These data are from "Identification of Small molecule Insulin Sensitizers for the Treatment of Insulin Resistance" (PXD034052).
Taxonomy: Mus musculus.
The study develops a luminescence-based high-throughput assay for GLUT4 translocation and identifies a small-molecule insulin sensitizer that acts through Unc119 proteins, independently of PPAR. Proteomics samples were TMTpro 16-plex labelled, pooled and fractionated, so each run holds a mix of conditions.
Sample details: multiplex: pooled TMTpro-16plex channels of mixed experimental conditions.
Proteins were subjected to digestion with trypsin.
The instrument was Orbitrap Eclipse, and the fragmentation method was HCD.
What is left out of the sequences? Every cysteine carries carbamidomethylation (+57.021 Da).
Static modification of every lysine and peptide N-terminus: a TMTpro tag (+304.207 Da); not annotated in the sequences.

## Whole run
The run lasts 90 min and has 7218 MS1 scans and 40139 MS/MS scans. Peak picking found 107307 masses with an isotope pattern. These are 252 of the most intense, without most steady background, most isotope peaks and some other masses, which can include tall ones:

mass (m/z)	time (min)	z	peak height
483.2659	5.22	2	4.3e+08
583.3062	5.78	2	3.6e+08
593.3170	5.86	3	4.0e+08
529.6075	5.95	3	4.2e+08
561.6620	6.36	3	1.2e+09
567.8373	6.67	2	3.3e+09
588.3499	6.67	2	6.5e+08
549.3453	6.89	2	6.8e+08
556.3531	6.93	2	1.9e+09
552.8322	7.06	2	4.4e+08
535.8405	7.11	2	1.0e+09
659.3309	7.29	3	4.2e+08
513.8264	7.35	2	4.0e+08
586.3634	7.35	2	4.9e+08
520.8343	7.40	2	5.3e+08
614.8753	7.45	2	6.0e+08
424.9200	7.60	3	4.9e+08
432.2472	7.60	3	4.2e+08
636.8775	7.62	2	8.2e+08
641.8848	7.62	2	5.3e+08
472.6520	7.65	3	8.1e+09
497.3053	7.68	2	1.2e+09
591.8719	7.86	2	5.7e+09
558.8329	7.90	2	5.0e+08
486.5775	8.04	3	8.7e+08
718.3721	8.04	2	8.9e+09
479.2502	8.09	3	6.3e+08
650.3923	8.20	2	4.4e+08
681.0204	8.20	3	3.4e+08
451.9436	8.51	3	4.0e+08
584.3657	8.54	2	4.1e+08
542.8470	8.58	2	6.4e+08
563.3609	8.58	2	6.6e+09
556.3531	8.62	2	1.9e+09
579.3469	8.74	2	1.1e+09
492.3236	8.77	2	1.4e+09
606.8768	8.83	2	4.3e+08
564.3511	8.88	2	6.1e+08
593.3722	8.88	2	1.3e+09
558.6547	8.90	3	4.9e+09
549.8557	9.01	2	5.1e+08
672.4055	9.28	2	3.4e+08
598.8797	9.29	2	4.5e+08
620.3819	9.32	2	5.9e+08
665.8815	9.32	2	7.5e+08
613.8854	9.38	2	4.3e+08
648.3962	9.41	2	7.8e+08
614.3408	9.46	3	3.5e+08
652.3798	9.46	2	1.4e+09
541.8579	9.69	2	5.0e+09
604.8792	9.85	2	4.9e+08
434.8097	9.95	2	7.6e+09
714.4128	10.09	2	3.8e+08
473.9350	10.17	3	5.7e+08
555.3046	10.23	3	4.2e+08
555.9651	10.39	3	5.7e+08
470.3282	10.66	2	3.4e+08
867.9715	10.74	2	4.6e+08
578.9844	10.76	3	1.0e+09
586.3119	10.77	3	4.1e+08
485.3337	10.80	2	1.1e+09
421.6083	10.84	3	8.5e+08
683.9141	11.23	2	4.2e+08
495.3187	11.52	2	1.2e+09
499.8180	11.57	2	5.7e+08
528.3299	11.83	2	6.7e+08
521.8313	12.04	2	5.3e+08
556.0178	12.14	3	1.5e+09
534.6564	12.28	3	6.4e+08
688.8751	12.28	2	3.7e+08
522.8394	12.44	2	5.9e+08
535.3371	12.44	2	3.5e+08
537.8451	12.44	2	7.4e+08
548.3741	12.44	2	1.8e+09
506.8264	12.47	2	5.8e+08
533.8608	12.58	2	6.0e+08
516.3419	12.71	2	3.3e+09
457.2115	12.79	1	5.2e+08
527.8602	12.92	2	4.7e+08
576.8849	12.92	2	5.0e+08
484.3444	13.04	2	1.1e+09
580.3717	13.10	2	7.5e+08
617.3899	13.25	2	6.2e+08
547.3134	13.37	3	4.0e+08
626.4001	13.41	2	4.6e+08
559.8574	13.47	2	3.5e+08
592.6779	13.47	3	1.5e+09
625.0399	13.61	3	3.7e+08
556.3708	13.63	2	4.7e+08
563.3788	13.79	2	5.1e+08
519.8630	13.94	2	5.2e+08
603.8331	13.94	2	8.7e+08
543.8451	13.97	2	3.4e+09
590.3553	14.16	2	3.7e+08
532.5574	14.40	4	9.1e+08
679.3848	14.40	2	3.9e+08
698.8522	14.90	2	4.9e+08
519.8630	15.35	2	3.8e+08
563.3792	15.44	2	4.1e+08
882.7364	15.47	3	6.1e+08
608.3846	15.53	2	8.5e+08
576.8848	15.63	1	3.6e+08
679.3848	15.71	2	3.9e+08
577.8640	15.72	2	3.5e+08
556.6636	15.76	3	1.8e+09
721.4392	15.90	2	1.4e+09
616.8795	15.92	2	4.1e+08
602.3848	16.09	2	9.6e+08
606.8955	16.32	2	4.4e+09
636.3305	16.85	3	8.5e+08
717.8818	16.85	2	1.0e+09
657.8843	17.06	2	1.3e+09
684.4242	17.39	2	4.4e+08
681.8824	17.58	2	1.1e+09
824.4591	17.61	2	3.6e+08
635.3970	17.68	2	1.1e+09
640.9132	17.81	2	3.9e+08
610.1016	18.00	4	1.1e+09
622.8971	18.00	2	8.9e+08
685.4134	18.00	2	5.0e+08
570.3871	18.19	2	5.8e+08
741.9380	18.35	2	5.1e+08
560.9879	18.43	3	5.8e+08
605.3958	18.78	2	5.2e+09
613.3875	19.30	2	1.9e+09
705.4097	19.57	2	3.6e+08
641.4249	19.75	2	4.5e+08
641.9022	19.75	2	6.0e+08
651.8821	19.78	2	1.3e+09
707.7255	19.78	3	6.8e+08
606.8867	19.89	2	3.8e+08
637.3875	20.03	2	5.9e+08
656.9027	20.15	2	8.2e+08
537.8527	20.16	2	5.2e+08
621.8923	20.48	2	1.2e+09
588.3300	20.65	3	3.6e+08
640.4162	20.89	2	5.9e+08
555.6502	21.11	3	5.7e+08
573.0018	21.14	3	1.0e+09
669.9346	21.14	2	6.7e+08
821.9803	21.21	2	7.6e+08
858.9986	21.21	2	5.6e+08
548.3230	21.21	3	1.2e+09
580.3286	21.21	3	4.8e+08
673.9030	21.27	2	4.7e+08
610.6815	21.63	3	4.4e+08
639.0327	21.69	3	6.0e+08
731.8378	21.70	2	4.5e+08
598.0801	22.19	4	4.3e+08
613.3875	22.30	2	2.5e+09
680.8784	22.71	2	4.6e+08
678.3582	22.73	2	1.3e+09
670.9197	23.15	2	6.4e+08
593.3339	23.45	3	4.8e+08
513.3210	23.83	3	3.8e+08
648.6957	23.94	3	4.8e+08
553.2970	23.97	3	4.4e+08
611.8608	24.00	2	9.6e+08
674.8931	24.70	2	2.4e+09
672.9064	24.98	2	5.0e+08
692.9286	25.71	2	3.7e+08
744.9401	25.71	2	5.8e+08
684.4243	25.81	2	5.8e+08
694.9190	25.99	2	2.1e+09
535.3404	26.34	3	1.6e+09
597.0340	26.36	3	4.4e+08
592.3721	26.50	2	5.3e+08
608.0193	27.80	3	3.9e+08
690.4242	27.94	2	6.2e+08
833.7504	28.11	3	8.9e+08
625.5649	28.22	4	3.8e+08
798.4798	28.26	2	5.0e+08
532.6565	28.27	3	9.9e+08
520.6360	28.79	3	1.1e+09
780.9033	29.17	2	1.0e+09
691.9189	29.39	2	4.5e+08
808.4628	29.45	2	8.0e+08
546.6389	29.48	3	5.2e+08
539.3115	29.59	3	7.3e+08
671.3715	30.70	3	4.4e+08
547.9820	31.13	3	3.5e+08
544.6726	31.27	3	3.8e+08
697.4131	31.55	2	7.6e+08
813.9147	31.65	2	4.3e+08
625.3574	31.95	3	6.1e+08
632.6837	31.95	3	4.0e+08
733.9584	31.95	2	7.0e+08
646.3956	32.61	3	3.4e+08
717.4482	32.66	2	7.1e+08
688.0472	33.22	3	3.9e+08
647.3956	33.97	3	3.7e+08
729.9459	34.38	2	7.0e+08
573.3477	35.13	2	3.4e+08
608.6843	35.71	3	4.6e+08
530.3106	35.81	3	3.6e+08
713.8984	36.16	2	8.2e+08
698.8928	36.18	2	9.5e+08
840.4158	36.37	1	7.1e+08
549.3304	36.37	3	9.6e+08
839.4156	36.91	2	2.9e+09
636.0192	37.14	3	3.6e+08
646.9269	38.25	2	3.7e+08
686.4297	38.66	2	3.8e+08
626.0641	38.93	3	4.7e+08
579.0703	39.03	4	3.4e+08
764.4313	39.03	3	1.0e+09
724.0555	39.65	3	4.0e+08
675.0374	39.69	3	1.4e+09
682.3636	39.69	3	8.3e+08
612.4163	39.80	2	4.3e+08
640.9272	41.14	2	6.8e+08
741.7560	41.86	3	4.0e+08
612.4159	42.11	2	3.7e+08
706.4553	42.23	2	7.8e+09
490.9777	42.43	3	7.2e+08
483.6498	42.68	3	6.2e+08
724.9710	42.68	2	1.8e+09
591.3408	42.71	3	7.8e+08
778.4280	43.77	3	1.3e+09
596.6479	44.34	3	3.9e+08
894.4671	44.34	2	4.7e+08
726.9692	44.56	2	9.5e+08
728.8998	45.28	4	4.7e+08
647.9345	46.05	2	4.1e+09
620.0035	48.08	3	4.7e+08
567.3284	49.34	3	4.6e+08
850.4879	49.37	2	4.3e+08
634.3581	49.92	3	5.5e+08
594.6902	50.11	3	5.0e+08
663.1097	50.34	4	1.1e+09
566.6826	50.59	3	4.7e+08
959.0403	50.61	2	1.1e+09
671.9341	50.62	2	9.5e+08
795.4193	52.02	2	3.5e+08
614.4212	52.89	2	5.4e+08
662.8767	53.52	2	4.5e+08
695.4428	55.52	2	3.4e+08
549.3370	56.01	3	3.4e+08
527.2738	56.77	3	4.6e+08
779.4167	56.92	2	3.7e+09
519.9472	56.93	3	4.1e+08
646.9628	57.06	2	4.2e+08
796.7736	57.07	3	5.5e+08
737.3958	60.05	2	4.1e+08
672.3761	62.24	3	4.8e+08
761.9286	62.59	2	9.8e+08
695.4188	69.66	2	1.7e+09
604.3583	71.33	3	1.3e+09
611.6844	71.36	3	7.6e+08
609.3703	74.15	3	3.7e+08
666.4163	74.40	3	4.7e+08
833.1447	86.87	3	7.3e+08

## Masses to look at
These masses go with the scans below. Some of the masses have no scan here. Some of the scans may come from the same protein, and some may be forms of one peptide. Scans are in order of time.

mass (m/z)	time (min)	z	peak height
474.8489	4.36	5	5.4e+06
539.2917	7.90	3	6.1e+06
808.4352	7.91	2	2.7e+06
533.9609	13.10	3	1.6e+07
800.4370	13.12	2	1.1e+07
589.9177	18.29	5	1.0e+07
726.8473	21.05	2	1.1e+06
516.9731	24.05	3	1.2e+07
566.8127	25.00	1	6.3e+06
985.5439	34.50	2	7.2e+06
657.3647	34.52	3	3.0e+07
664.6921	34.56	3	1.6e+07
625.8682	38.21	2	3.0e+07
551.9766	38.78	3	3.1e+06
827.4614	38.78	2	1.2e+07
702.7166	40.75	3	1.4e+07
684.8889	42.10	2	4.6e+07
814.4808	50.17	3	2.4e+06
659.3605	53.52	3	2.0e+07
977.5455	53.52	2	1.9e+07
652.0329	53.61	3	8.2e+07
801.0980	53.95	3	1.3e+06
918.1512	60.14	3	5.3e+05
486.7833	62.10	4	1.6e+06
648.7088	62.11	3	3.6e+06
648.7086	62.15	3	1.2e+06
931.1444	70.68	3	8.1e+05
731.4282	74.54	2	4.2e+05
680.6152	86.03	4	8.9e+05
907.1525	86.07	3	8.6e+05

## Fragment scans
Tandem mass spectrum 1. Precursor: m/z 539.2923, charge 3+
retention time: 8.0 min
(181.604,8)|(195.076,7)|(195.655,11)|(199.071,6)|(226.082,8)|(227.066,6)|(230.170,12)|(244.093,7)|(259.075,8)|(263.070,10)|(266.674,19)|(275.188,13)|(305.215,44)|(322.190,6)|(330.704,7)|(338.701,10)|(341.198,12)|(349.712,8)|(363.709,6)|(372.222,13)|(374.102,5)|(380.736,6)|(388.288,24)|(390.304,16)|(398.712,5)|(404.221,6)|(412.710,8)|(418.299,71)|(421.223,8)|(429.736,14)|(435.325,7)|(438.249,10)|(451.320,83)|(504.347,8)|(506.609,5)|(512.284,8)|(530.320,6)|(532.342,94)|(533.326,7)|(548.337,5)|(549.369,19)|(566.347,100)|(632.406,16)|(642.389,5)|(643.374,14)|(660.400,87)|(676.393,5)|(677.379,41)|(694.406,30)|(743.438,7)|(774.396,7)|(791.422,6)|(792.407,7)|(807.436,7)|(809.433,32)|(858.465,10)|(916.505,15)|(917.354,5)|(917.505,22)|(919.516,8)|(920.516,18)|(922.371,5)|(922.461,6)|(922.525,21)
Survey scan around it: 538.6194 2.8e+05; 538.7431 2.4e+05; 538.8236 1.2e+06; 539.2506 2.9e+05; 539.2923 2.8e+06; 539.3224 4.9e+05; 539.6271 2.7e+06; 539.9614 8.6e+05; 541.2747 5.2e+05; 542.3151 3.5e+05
Assigned peaks: 451.320 -> y1, 566.347 -> y2, 694.406 -> y3, 809.433 -> y4, 418.299 -> b1, 532.342 -> b2, 660.400 -> b3, 807.436 -> b4, 922.461 -> b5, 548.337 -> y2-H2O, 676.393 -> y3-H2O, 677.379 -> y3-NH3, 338.701 -> y3-H2O^2, 791.422 -> y4-H2O, 792.407 -> y4-NH3, 642.389 -> b3-H2O, 643.374 -> b3-NH3, 743.438 -> b4-CH4SO, 858.465 -> b5-CH4SO, 390.304 -> a1, 504.347 -> a2, 632.406 -> a3, 244.093 -> internal-DQ, 263.070 -> internal-M[+15.9949]D, 305.215 -> tag ion
Match: LNQM[+15.9949]DQDK
Estimated confidence: 99%
Runners-up: -

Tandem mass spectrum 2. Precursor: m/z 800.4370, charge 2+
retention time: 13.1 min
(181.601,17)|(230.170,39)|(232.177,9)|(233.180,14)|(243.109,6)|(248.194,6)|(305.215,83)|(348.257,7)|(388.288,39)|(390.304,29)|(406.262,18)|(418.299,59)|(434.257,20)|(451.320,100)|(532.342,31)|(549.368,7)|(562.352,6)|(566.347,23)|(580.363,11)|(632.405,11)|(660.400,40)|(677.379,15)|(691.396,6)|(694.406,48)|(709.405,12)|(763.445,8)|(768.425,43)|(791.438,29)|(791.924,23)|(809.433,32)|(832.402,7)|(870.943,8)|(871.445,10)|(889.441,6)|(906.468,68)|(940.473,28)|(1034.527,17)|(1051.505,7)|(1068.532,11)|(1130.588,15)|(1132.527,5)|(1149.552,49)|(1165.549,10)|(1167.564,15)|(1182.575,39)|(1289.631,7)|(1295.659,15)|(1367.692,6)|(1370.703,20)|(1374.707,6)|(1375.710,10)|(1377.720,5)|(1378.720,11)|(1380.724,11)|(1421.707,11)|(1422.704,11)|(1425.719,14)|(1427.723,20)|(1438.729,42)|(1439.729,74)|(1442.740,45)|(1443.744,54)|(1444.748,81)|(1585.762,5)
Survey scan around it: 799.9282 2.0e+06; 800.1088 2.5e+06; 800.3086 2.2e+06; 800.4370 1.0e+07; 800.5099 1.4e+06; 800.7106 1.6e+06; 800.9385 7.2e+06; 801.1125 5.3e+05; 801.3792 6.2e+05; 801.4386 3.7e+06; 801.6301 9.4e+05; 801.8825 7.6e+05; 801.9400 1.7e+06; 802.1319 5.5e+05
Relative to scan 1, this peptide measures about 16.00 Da lighter. Recurring here: that scan's b1, b2, b3, y1, y2, y3 and y4. Moved by the same mass: that scan's b4 to 791.438, b5 to 906.468.
Assigned peaks: 451.320 -> y1, 566.347 -> y2, 694.406 -> y3, 809.433 -> y4, 940.473 -> y5, 1068.532 -> y6, 1182.575 -> y7, 418.299 -> b1, 532.342 -> b2, 660.400 -> b3, 791.438 -> b4, 906.468 -> b5, 1034.527 -> b6, 1149.552 -> b7, 677.379 -> y3-NH3, 1051.505 -> y6-NH3, 1165.549 -> y7-NH3, 889.441 -> b5-NH3, 1132.527 -> b7-NH3, 390.304 -> a1, 632.405 -> a3, 763.445 -> a4, 791.924 -> p-NH3^2, 243.109 -> internal-NQ, 305.215 -> tag ion
Match: LNQMDQDK
Estimated confidence: 99%
Runners-up: -

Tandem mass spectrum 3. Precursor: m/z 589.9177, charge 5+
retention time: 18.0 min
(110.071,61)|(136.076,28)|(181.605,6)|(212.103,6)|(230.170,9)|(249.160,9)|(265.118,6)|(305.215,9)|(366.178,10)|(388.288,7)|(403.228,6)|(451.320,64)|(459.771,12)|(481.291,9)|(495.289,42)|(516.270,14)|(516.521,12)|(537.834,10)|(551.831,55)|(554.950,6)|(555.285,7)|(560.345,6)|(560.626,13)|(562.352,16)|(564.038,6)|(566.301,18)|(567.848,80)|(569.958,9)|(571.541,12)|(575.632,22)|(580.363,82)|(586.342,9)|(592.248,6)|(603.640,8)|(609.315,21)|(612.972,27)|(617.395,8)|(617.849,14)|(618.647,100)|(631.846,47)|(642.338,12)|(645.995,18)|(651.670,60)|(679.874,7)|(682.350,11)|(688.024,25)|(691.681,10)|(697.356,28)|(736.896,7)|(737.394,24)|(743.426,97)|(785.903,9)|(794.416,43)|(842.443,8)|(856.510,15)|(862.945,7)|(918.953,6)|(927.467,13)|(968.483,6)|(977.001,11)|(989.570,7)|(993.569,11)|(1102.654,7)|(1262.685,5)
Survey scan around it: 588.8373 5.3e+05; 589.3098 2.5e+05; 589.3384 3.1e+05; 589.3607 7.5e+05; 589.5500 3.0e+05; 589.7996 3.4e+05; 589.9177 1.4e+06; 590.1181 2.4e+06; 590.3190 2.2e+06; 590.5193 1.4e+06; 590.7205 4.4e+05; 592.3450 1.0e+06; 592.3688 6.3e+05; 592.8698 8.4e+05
Assigned peaks: 451.320 -> y1, 580.363 -> y2, 743.426 -> y3, 856.510 -> y4, 993.569 -> y5, 679.874 -> y8^2, 736.896 -> y9^2, 842.443 -> y11^2, 403.228 -> b4^2, 459.771 -> b5^2, 989.570 -> b6, 495.289 -> b6^2, 1102.654 -> b7, 551.831 -> b7^2, 1262.685 -> b8, 631.846 -> b8^2, 737.394 -> b10^2, 794.416 -> b11^2, 862.945 -> b12^2, 575.632 -> b12^3, 927.467 -> b13^2, 618.647 -> b13^3, 977.001 -> b14^2, 651.670 -> b14^3, 697.356 -> b15^3, 562.352 -> y2-H2O, 785.903 -> b11-NH3^2, 918.953 -> b13-NH3^2, 968.483 -> b14-NH3^2, 212.103 -> internal-PN, 366.178 -> internal-HEV, 592.248 -> internal-PNNHE, 110.071 -> Imm-H, 136.076 -> Imm-Y, 305.215 -> tag ion
Match: DRTQIAICPNNHEVHIYEK
Estimated confidence: 99%
Runners-up: -

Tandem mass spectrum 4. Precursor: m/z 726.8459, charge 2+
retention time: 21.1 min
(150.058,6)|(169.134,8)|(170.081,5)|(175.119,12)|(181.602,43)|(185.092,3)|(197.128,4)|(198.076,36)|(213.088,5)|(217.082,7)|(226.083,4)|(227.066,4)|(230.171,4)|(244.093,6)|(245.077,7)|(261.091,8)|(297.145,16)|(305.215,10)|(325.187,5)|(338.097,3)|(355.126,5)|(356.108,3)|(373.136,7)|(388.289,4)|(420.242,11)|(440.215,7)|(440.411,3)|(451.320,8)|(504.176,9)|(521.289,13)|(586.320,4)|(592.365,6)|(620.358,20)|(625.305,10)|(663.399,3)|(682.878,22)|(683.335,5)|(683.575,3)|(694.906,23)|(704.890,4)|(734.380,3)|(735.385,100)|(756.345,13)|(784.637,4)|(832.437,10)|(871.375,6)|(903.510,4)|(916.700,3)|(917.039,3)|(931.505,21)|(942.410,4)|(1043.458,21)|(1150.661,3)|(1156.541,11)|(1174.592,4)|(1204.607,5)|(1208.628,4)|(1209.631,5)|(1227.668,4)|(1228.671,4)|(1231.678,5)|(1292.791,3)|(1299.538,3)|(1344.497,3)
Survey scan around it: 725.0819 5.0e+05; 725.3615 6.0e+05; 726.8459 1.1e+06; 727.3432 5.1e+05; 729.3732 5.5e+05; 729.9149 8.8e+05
Assigned peaks: 150.058 -> y1, 420.242 -> b1, 521.289 -> b2, 620.358 -> b3, 735.385 -> b4, 832.437 -> b5, 931.505 -> b6, 1174.592 -> b8, 261.091 -> y2-H2O, 504.176 -> y4-H2O, 592.365 -> a3, 903.510 -> a6, 325.187 -> internal-PVQ, 355.126 -> internal-QDE-H2O, 373.136 -> internal-QDE, 440.215 -> internal-DPVQ, 305.215 -> tag ion
Match: DTVDPVQDEM
Estimated confidence: 99%
Runners-up: -

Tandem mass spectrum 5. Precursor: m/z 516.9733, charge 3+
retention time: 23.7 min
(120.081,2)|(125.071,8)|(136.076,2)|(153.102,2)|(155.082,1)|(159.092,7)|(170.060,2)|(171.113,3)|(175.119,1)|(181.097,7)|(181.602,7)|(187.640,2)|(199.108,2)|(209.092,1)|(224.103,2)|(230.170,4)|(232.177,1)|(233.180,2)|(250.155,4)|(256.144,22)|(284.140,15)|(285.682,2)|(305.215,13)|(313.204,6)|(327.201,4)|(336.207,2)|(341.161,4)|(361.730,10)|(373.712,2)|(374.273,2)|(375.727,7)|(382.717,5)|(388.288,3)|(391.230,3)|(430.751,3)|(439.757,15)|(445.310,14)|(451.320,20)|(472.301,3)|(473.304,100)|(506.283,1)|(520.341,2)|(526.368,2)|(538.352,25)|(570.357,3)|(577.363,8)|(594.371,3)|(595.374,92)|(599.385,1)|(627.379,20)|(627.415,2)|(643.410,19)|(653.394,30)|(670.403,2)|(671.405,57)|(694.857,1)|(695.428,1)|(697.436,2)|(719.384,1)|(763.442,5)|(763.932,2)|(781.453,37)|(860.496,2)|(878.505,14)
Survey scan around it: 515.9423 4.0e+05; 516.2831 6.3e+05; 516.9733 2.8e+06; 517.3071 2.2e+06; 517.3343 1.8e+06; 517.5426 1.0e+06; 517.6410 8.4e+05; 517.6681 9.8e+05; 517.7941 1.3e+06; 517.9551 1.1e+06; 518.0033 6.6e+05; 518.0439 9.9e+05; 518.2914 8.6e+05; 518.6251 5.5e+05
Assigned peaks: 451.320 -> y1, 538.352 -> y2, 595.374 -> y3, 781.453 -> y4, 391.230 -> y4^2, 878.505 -> y5, 439.757 -> y5^2, 473.304 -> b2, 570.357 -> b3, 671.405 -> b4, 520.341 -> y2-H2O, 577.363 -> y3-H2O, 763.442 -> y4-H2O, 382.717 -> y4-NH3^2, 860.496 -> y5-H2O, 430.751 -> y5-H2O^2, 653.394 -> b4-H2O, 374.273 -> a1, 445.310 -> a2, 643.410 -> a4, 171.113 -> internal-PT-CO, 181.097 -> internal-PT-H2O, 199.108 -> internal-PT, 256.144 -> internal-PW-CO, 284.140 -> internal-PW, 341.161 -> internal-PWG, 159.092 -> Imm-W, 305.215 -> tag ion
Match: PAPTPWGSK
Estimated confidence: 99%
Runners-up: -

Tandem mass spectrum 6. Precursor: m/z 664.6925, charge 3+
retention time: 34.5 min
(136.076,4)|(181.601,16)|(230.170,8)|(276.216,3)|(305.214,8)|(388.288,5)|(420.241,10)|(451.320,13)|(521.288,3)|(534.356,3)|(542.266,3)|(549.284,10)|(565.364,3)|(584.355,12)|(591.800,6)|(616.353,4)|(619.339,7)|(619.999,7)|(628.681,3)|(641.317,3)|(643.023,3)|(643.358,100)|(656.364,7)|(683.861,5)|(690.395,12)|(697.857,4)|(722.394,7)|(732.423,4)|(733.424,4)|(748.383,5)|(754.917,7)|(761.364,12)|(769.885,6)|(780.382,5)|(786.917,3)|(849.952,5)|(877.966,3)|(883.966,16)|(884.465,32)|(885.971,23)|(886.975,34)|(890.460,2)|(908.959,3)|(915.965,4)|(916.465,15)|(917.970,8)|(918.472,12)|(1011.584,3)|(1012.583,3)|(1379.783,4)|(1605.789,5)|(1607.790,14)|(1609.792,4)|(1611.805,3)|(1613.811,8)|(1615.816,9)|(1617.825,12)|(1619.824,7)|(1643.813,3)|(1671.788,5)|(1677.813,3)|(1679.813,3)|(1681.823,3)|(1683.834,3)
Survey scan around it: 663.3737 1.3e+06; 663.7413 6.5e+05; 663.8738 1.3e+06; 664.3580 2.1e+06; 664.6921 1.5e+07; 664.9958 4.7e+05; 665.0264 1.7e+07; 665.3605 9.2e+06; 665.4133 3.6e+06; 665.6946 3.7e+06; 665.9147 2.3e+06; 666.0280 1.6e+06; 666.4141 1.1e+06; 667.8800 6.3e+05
Assigned peaks: no ion series assigned
Match: unidentified

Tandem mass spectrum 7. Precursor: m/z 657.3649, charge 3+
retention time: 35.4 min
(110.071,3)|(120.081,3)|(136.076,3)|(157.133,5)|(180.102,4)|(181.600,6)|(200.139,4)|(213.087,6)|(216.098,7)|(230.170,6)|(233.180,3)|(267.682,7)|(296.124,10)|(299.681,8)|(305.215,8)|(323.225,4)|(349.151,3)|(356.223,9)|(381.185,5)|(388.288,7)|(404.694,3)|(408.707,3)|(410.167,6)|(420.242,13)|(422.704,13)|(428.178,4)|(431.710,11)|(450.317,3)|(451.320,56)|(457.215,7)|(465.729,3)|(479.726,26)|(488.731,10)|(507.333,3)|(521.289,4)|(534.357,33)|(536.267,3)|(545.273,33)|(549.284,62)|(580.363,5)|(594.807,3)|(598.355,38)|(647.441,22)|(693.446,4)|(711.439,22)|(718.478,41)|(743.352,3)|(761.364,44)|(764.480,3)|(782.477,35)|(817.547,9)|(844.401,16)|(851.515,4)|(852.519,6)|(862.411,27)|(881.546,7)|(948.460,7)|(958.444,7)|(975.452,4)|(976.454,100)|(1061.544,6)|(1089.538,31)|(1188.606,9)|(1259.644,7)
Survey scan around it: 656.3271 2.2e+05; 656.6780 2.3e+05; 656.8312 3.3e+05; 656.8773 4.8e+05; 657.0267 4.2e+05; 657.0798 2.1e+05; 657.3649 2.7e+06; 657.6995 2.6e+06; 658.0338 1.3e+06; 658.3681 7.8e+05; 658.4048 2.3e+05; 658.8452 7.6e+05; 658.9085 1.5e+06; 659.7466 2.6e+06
Assigned peaks: 451.320 -> y1, 598.355 -> y2, 299.681 -> y2^2, 711.439 -> y3, 356.223 -> y3^2, 782.477 -> y4, 881.546 -> y5, 420.242 -> b1, 549.284 -> b2, 761.364 -> b4, 862.411 -> b5, 976.454 -> b6, 1089.538 -> b7, 1188.606 -> b8, 1259.644 -> b9, 534.357 -> y2-CH4SO, 267.682 -> y2-CH4SO^2, 647.441 -> y3-CH4SO, 718.478 -> y4-CH4SO, 817.547 -> y5-CH4SO, 743.352 -> b4-H2O, 844.401 -> b5-H2O, 958.444 -> b6-H2O, 521.289 -> a2, 948.460 -> a6, 1061.544 -> a7, 213.087 -> internal-PD, 216.098 -> internal-TN, 428.178 -> internal-PDTN, 305.215 -> tag ion
Match: DEPDTNLVALM[+15.9949]K
Estimated confidence: 99%
Runners-up: -

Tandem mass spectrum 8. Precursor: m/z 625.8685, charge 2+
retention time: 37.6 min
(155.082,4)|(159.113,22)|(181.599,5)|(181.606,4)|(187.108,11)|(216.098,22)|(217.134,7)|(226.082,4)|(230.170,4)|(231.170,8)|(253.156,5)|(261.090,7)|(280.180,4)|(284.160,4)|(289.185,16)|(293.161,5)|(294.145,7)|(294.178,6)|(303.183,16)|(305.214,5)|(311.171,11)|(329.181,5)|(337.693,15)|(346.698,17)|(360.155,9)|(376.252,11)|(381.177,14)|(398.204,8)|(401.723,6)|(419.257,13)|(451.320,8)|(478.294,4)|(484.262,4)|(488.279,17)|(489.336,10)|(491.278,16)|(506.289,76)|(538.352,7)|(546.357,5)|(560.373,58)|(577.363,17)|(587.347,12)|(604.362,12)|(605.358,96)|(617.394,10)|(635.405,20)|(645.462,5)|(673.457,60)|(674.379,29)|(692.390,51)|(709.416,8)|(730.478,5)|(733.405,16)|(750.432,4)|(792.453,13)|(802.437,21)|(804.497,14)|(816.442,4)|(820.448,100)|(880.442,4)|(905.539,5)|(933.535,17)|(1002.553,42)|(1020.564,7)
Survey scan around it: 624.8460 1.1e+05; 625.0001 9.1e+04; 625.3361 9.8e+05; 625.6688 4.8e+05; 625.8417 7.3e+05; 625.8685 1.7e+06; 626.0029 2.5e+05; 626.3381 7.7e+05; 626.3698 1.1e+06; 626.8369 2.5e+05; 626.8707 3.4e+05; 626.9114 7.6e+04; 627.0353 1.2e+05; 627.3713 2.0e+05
Assigned peaks: 231.170 -> y2, 419.257 -> b1, 506.289 -> b2, 605.358 -> b3, 692.390 -> b4, 820.448 -> b5, 933.535 -> b6, 1020.564 -> b7, 488.279 -> b2-H2O, 587.347 -> b3-H2O, 674.379 -> b4-H2O, 802.437 -> b5-H2O, 1002.553 -> b7-H2O, 478.294 -> a2, 577.363 -> a3, 792.453 -> a5, 905.539 -> a6, 159.113 -> internal-SV-CO, 187.108 -> internal-SV, 216.098 -> internal-SQ, 311.171 -> internal-SQI-H2O, 329.181 -> internal-SQI, 305.214 -> tag ion
Match: NSVSQISVL
Estimated confidence: 99%
Runners-up: -

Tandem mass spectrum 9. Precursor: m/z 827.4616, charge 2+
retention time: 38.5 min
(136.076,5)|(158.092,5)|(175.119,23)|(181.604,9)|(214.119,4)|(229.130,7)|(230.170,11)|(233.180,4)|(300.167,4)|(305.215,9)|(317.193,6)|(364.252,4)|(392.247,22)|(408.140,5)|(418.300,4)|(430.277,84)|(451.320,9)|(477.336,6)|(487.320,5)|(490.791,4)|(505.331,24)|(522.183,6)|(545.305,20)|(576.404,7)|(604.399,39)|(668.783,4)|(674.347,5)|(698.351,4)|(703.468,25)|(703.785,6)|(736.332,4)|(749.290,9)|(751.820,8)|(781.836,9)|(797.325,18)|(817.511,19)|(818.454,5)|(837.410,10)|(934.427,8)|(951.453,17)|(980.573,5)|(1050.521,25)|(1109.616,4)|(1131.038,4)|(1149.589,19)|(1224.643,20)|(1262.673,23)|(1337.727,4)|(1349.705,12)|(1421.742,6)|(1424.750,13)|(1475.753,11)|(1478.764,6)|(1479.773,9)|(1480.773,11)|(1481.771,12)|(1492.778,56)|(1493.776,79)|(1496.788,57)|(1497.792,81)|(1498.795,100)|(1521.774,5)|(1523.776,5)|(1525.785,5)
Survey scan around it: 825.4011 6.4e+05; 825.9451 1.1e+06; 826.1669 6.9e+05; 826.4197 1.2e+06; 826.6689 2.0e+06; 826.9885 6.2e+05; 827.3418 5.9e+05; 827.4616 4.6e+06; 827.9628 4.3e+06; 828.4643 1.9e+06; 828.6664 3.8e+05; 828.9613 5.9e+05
Assigned peaks: 175.119 -> y1, 317.193 -> y3, 430.277 -> y4, 545.305 -> y5, 674.347 -> y6, 837.410 -> y7, 951.453 -> y8, 1050.521 -> y9, 1149.589 -> y10, 1262.673 -> y11, 392.247 -> b1, 505.331 -> b2, 604.399 -> b3, 703.468 -> b4, 817.511 -> b5, 980.573 -> b6, 1109.616 -> b7, 1224.643 -> b8, 1337.727 -> b9, 158.092 -> y1-NH3, 229.130 -> y2-NH3, 300.167 -> y3-NH3, 934.427 -> y8-NH3, 487.320 -> b2-H2O, 364.252 -> a1, 477.336 -> a2, 576.404 -> a3, 818.454 -> p-H2O^2, 214.119 -> internal-VN, 408.140 -> internal-YED, 522.183 -> internal-NYED, 136.076 -> Imm-Y, 305.215 -> tag ion
Match: SLVVNYEDLAAR
Estimated confidence: 99%
Runners-up: -

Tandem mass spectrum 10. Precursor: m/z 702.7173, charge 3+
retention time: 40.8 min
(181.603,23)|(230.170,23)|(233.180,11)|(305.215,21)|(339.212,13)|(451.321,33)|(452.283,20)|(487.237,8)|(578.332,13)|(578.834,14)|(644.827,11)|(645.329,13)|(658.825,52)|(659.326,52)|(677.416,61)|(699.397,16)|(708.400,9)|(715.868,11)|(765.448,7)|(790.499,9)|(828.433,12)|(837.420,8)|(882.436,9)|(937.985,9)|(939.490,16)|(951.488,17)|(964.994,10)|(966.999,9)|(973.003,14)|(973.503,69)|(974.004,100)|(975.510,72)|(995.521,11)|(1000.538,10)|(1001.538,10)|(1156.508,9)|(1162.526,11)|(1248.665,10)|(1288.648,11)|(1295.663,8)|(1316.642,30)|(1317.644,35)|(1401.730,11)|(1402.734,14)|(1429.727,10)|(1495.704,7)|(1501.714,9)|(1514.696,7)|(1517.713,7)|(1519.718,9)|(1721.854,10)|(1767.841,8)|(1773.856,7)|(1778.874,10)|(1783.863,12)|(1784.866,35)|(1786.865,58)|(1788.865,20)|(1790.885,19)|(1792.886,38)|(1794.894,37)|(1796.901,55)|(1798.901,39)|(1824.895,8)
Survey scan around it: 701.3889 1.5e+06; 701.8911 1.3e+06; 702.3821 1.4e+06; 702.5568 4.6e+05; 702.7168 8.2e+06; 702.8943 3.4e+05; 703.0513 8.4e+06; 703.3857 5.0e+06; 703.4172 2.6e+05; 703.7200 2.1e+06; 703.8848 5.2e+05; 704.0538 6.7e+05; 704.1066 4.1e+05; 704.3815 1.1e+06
Assigned peaks: no ion series assigned
Match: none found

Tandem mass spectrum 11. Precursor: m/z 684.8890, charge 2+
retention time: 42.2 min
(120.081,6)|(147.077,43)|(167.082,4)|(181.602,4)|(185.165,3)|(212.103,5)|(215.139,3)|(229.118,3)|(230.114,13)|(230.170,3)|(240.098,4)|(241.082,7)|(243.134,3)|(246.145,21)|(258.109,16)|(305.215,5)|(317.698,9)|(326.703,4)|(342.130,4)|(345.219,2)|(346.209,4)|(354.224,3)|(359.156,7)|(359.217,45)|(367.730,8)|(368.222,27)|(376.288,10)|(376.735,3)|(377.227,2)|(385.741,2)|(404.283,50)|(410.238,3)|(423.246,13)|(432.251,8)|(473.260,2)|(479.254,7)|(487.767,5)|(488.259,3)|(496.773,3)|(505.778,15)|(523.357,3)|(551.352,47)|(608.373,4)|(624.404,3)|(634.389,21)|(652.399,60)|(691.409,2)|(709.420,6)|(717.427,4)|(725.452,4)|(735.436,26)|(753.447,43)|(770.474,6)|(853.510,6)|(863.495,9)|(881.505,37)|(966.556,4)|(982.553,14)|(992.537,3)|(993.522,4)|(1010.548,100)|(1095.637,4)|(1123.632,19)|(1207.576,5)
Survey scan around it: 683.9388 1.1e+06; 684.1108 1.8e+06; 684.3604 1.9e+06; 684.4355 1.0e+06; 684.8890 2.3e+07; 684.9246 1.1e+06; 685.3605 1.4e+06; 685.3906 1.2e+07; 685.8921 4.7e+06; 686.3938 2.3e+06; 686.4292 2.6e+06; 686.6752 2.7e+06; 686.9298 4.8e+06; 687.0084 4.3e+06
Assigned peaks: 147.077 -> y1, 246.145 -> y2, 404.283 -> b1, 551.352 -> b2, 652.399 -> b3, 753.447 -> b4, 881.505 -> b5, 1010.548 -> b6, 1123.632 -> b7, 229.118 -> y2-NH3, 634.389 -> b3-H2O, 735.436 -> b4-H2O, 863.495 -> b5-H2O, 992.537 -> b6-H2O, 993.522 -> b6-NH3, 376.288 -> a1, 523.357 -> a2, 624.404 -> a3, 725.452 -> a4, 853.510 -> a5, 982.553 -> a6, 1095.637 -> a7, 212.103 -> internal-TQ-H2O, 215.139 -> internal-EL-CO, 230.114 -> internal-TQ, 240.098 -> internal-QE-H2O, 243.134 -> internal-EL, 258.109 -> internal-QE, 359.156 -> internal-TQE, 120.081 -> Imm-F, 305.215 -> tag ion
Match: VFTTQELVQ
Estimated confidence: 99%
Runners-up: -

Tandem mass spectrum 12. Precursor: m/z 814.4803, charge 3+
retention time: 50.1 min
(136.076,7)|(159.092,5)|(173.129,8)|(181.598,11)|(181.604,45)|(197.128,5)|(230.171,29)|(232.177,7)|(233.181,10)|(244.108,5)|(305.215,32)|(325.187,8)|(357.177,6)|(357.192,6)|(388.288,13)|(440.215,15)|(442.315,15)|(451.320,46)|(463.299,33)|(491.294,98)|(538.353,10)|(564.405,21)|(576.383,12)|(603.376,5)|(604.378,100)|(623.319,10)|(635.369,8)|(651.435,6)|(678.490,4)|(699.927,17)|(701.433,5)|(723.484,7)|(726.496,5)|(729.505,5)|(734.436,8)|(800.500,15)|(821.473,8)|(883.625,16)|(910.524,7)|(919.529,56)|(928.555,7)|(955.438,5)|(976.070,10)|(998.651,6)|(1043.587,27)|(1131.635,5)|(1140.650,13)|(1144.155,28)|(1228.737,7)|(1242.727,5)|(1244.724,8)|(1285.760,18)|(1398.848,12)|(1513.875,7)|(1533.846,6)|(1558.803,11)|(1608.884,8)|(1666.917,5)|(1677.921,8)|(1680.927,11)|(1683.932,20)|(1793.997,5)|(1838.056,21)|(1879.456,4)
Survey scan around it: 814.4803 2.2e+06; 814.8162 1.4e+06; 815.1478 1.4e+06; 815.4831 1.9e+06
Assigned peaks: 451.320 -> y1, 883.625 -> y2, 442.315 -> y2^2, 998.651 -> y3, 1228.737 -> y5, 1285.760 -> y6, 1398.848 -> y7, 699.927 -> y7^2, 1513.875 -> y8, 821.473 -> y9^2, 1838.056 -> y11, 919.529 -> y11^2, 976.070 -> y12^2, 491.294 -> b1, 604.378 -> b2, 701.433 -> b3, 800.500 -> b4, 928.555 -> b5, 1043.587 -> b6, 1558.803 -> b11, 910.524 -> y11-H2O^2, 463.299 -> a1, 576.383 -> a2, 197.128 -> internal-PV, 325.187 -> internal-PVQ, 357.177 -> internal-QDL, 440.215 -> internal-PVQD, 159.092 -> Imm-W, 305.215 -> tag ion
Match: WLPVQDLGTEDKK
Estimated confidence: 99%
Runners-up: -

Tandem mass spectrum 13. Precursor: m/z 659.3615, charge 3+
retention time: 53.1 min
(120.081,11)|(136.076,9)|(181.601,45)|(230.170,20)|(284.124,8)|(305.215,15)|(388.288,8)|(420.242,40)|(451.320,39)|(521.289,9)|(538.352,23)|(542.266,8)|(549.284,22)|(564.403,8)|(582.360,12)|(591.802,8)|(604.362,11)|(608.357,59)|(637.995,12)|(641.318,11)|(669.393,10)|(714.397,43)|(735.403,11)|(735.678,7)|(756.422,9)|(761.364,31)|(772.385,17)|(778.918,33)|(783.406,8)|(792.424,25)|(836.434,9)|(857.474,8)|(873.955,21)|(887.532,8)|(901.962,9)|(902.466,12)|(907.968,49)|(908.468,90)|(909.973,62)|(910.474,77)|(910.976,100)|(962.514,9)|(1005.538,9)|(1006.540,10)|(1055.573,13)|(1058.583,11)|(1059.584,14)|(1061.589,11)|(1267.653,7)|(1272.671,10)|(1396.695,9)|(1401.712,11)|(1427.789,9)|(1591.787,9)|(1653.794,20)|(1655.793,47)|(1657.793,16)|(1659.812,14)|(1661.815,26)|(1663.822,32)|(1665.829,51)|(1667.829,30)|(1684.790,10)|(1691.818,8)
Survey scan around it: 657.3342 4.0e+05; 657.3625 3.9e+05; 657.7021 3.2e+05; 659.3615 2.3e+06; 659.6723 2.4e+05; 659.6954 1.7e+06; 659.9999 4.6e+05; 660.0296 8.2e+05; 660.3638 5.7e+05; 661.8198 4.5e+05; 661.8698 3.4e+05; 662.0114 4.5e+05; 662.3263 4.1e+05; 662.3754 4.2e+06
Assigned peaks: no ion series assigned
Match: no reliable match

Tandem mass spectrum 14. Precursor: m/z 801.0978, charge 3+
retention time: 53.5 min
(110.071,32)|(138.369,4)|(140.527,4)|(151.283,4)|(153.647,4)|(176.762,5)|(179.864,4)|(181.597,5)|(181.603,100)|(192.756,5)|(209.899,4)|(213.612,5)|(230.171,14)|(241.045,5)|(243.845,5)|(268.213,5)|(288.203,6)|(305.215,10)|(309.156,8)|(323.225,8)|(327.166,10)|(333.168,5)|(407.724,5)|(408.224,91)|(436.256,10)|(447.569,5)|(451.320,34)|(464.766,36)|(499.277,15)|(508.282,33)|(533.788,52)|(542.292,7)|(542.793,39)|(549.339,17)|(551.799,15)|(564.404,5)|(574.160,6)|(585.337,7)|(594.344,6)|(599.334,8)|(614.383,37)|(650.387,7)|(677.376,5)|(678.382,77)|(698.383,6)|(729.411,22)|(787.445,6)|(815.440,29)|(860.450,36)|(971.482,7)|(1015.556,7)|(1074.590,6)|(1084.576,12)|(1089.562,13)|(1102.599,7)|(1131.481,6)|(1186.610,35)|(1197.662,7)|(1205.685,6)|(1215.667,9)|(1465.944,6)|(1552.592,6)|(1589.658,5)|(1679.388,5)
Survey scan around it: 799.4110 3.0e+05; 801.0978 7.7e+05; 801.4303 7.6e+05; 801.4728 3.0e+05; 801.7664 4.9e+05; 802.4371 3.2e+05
Assigned peaks: 451.320 -> y1, 614.383 -> y2, 729.411 -> y3, 860.450 -> y4, 1089.562 -> y6, 1186.610 -> y7, 436.256 -> b1, 549.339 -> b2, 678.382 -> b3, 815.440 -> b4, 408.224 -> b4^2, 464.766 -> b5^2, 1015.556 -> b6, 508.282 -> b6^2, 1102.599 -> b7, 551.799 -> b7^2, 1215.667 -> b8, 971.482 -> y5-NH3, 499.277 -> b6-H2O^2, 1084.576 -> b7-H2O, 542.793 -> b7-H2O^2, 1197.662 -> b8-H2O, 599.334 -> b8-H2O^2, 698.383 -> b10-H2O^2, 650.387 -> a3, 787.445 -> a4, 1074.590 -> a7, 309.156 -> internal-PTQ-H2O, 327.166 -> internal-PTQ, 110.071 -> Imm-H, 305.215 -> tag ion
Match: MLEHLSSLPTQMDYK
Estimated confidence: 99%
Runners-up: -

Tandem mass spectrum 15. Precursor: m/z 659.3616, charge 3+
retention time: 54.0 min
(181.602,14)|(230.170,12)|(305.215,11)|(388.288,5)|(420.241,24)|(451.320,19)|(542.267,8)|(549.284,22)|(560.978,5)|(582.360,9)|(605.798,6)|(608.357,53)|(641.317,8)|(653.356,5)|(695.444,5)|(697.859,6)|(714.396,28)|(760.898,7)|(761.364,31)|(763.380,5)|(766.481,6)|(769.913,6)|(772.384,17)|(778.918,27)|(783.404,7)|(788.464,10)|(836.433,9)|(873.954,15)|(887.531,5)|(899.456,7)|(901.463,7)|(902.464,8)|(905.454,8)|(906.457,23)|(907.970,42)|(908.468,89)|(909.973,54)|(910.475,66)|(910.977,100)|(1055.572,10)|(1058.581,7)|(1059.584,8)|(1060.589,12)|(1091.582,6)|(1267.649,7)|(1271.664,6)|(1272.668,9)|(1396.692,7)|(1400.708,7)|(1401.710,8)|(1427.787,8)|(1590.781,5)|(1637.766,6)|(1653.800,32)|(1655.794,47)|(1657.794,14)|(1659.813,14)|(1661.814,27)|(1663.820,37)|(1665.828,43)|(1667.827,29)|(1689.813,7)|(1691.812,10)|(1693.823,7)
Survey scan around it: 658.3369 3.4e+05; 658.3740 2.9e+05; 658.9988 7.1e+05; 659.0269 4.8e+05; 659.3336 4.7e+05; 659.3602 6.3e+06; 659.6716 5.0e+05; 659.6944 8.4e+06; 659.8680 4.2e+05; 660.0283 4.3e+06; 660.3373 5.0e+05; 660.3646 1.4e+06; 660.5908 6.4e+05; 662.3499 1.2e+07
Assigned peaks: no ion series assigned
Match: unassigned

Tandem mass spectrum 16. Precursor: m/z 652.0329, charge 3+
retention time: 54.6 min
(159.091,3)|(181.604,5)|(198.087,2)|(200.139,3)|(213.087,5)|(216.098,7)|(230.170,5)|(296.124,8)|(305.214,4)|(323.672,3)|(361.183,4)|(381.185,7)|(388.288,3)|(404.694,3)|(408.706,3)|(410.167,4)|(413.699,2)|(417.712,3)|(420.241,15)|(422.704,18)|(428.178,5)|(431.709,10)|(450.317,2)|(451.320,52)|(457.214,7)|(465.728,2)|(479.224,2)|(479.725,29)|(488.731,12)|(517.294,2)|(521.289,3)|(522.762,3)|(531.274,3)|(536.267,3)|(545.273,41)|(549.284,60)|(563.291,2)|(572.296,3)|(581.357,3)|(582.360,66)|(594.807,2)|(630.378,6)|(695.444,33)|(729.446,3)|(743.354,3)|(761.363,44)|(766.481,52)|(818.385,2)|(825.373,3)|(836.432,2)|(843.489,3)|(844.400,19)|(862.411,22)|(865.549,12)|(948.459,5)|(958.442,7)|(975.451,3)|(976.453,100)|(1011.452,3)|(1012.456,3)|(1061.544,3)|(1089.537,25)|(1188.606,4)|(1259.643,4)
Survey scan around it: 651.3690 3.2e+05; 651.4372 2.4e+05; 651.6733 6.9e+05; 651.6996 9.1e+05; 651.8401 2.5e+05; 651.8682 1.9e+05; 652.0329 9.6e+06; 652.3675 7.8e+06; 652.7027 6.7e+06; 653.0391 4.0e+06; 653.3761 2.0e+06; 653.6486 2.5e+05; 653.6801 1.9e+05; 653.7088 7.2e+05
Relative to scan 7, the neutral mass is about 16.00 Da lighter. Recurring here: that scan's b2, b4, b5, b6, b7, b8, b9 and y1. Moved by the same mass: scan 7's y2 to 582.360, y3 to 695.444, y4 to 766.481, y5 to 865.549.
Assigned peaks: 451.320 -> y1, 582.360 -> y2, 695.444 -> y3, 766.481 -> y4, 865.549 -> y5, 420.241 -> b1, 549.284 -> b2, 761.363 -> b4, 862.411 -> b5, 976.453 -> b6, 1089.537 -> b7, 1188.606 -> b8, 1259.643 -> b9, 531.274 -> b2-H2O, 743.354 -> b4-H2O, 844.400 -> b5-H2O, 958.442 -> b6-H2O, 521.289 -> a2, 948.459 -> a6, 1061.544 -> a7, 198.087 -> internal-TN-H2O, 213.087 -> internal-PD, 216.098 -> internal-TN, 428.178 -> internal-PDTN, 305.214 -> tag ion
Match: DEPDTNLVALMK
Estimated confidence: 99%
Runners-up: -

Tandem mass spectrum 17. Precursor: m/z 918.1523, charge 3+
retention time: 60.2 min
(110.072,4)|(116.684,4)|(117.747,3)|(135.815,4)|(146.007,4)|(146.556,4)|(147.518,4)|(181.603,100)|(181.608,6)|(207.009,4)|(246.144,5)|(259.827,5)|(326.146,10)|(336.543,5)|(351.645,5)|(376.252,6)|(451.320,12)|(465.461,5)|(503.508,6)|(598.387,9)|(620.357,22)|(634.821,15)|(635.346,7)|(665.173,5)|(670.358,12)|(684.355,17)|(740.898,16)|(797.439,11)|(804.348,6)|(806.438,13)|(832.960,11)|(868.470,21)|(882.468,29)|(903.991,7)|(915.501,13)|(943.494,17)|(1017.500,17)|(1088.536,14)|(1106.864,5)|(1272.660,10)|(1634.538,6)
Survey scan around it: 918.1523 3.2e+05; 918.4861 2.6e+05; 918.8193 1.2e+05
Assigned peaks: 451.320 -> y1, 598.387 -> y2, 1017.500 -> y6, 1088.536 -> y7, 1272.660 -> y9, 620.357 -> b3, 806.438 -> b4, 943.494 -> b5, 634.821 -> b8^2, 684.355 -> b9^2, 740.898 -> b10^2, 797.439 -> b11^2, 832.960 -> b12^2, 868.470 -> b13^2, 915.501 -> a5, 326.146 -> internal-PNN, 110.072 -> Imm-H
Match: SLDWHPNNVLLAAGSCDFK
Estimated confidence: 99%
Runners-up: -

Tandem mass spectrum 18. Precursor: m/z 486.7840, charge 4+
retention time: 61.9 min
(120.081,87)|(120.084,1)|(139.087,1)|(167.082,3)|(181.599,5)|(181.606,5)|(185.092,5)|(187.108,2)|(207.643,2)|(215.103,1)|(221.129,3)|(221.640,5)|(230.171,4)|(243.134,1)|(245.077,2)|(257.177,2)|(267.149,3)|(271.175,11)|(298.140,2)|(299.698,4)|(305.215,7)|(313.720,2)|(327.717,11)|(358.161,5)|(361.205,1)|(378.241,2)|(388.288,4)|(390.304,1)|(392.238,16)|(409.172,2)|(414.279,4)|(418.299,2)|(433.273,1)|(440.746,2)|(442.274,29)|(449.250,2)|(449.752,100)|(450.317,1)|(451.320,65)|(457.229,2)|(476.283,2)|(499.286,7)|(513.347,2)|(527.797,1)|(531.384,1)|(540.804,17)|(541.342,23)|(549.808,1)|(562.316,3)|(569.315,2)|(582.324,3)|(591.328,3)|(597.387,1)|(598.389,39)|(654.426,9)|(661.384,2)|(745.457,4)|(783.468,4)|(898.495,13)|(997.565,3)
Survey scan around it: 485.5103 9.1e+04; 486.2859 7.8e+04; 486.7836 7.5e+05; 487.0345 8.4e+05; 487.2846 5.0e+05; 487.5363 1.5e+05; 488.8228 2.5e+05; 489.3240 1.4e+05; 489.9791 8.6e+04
Assigned peaks: 451.320 -> y1, 598.389 -> y2, 299.698 -> y2^2, 745.457 -> y3, 442.274 -> b1, 221.640 -> b1^2, 541.342 -> b2, 271.175 -> b2^2, 654.426 -> b3, 327.717 -> b3^2, 783.468 -> b4, 392.238 -> b4^2, 898.495 -> b5, 449.752 -> b5^2, 997.565 -> b6, 499.286 -> b6^2, 549.808 -> b7^2, 440.746 -> b5-H2O^2, 540.804 -> b7-H2O^2, 591.328 -> b8-H2O^2, 414.279 -> a1, 513.347 -> a2, 187.108 -> internal-DV-CO, 215.103 -> internal-DV, 243.134 -> internal-LE, 245.077 -> internal-ED, 358.161 -> internal-LED, 457.229 -> internal-VLED, 120.081 -> Imm-F, 305.215 -> tag ion
Match: HVLEDVTTFFK
Estimated confidence: 99%
Runners-up: -

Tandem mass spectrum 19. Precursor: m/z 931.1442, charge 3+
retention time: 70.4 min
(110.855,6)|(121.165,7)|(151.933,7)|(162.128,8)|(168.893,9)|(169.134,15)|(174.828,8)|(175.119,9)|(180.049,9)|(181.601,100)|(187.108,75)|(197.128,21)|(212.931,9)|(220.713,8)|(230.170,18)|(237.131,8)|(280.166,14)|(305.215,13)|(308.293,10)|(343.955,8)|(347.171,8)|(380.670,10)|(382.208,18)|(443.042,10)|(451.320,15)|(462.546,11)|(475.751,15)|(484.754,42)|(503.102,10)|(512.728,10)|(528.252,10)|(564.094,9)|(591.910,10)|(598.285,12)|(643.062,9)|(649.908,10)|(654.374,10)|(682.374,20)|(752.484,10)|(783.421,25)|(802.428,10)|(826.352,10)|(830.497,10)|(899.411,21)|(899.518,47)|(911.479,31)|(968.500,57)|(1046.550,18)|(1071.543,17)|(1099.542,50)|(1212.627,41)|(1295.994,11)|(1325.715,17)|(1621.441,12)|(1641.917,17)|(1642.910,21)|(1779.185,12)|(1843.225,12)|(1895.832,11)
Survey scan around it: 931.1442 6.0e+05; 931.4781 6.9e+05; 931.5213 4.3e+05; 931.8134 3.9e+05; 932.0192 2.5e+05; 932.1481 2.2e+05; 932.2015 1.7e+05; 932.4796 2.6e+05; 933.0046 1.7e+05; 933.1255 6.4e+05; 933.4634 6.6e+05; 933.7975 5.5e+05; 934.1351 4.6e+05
Assigned peaks: 187.108 -> y2, 682.374 -> b3, 783.421 -> b4, 911.479 -> b5, 968.500 -> b6, 1099.542 -> b7, 1212.627 -> b8, 1325.715 -> b9, 654.374 -> a3, 1071.543 -> a7, 382.208 -> internal-PVGQ, 598.285 -> internal-PTVNGE, 305.215 -> tag ion
Match: TEFTQGMILPTVNGESVDPVGQPA
Estimated confidence: 90%
Runners-up: -

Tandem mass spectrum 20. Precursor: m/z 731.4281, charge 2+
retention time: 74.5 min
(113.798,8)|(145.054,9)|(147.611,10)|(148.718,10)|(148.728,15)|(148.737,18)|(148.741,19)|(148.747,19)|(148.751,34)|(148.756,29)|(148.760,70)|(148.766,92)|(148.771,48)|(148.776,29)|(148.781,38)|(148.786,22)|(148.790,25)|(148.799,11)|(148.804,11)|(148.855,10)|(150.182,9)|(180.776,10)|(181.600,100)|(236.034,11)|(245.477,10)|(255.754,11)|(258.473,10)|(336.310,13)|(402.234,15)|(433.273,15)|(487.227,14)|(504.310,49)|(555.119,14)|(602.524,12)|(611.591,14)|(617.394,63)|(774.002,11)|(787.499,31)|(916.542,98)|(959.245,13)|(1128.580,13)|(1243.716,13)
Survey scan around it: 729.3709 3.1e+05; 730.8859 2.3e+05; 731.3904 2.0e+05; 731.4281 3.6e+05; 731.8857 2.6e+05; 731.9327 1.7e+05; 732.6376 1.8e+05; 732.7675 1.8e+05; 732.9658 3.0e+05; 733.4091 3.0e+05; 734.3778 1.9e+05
Assigned peaks: 433.273 -> b1, 504.310 -> b2, 617.394 -> b3, 787.499 -> b5, 916.542 -> b6, 1243.716 -> b9
Match: QALLGEIVDIS
Estimated confidence: 99%
Runners-up: -

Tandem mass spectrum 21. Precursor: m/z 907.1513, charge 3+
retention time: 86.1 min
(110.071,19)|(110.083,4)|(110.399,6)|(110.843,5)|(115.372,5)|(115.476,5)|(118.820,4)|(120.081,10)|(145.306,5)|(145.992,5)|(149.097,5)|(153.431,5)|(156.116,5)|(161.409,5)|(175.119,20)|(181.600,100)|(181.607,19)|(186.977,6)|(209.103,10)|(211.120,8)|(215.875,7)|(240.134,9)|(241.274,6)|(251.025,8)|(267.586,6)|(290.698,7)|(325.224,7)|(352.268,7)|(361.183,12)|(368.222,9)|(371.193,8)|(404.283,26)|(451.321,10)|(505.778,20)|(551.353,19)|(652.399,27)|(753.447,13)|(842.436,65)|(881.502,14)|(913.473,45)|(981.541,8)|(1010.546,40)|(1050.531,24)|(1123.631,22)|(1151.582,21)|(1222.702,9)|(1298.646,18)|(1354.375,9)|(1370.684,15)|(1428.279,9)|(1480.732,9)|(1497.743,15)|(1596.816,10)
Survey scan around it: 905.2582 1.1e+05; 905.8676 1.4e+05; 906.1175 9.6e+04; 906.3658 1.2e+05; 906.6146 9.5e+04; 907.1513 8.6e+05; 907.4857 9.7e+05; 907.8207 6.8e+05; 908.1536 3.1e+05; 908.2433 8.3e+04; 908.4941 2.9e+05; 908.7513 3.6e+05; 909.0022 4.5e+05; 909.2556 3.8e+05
Compared with scan 11, this peptide measures about 1350.67 Da heavier. The peaks in common include that scan's b1, b2, b3, b4, b5, b6 and b7. Shifted by that mass: scan 11's y1 to 1497.743 (y14 here), y2 to 1596.816 (y15 here).
Assigned peaks: 175.119 -> y1, 361.183 -> y3, 842.436 -> y8, 913.473 -> y9, 1050.531 -> y10, 1151.582 -> y11, 1298.646 -> y12, 1497.743 -> y14, 1596.816 -> y15, 404.283 -> b1, 551.353 -> b2, 652.399 -> b3, 753.447 -> b4, 881.502 -> b5, 1010.546 -> b6, 1123.631 -> b7, 1222.702 -> b8, 209.103 -> internal-HA, 240.134 -> internal-APA, 371.193 -> internal-QEL, 110.071 -> Imm-H, 120.081 -> Imm-F
Match: VFTTQELVQAFTHAPAALEADR
Estimated confidence: 99%
Runners-up: -

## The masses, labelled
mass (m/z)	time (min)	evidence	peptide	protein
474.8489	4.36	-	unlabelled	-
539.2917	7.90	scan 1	LNQM[+15.9949]DQDK	Mcm2
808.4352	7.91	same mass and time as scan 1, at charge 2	LNQM[+15.9949]DQDK	Mcm2
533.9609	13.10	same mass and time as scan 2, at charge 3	LNQMDQDK	Mcm2
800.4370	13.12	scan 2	LNQMDQDK	Mcm2
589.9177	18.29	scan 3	DRTQIAICPNNHEVHIYEK	Arpc1b
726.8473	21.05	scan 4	DTVDPVQDEM	Mcm2
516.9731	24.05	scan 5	PAPTPWGSK	Arpc1b
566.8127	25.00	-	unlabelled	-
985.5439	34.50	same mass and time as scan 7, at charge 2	DEPDTNLVALM[+15.9949]K	Ahsa1
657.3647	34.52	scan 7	DEPDTNLVALM[+15.9949]K	Ahsa1
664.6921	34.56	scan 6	unlabelled	-
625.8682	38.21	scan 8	NSVSQISVL	Arpc1b
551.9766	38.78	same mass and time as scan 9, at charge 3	SLVVNYEDLAAR	Mcm2
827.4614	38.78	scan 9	SLVVNYEDLAAR	Mcm2
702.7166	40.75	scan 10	unlabelled	-
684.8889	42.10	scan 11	VFTTQELVQ	Ahsa1
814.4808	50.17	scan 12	WLPVQDLGTEDKK	Spcs1
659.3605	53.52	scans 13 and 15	unlabelled	-
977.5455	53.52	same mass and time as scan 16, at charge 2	DEPDTNLVALMK	Ahsa1
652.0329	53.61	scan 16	DEPDTNLVALMK	Ahsa1
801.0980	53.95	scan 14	MLEHLSSLPTQMDYK	Spcs1
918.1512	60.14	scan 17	SLDWHPNNVLLAAGSCDFK	Arpc1b (or a close relative)
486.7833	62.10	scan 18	HVLEDVTTFFK	Commd8
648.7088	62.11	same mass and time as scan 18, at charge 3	HVLEDVTTFFK	Commd8
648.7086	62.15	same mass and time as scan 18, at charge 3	HVLEDVTTFFK	Commd8
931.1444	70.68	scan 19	TEFTQGMILPTVNGESVDPVGQPA	Ahsa1
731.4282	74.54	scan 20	QALLGEIVDIS	Commd8
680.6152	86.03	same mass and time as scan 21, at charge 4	VFTTQELVQAFTHAPAALEADR	Ahsa1
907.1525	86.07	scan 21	VFTTQELVQAFTHAPAALEADR	Ahsa1

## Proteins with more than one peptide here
- Scans 1, 2, 4 and 9: 3 peptides of DNA replication licensing factor MCM2 (Mcm2, P97310). These scans cover residues 229-240, 665-674 and 735-742 of its 904 residues.
- Scans 3, 5, 8 and 17: 4 peptides of Actin-related protein 2/3 complex subunit 1B (Arpc1b, Q9WV32). These scans cover residues 19-37, 147-165, 180-188 and 327-335 of its 372 residues. 1 of the peptides could also come from a close relative.
- Scans 7, 11, 16, 19 and 21: 4 peptides of Activator of 90 kDa heat shock protein ATPase homolog 1 (Ahsa1, Q8BK64). These scans cover residues 126-137, 157-180 and 225-246 of its 338 residues.
- Scans 12 and 14: 2 peptides of Signal peptidase complex subunit 1 (Spcs1, Q9D958). These scans cover residues 60-74 and 136-148 of its 161 residues.
- Scans 18 and 20: 2 peptides of COMM domain-containing protein 8 (Commd8, Q9CZG3). These scans cover residues 53-63 and 103-113 of its 183 residues.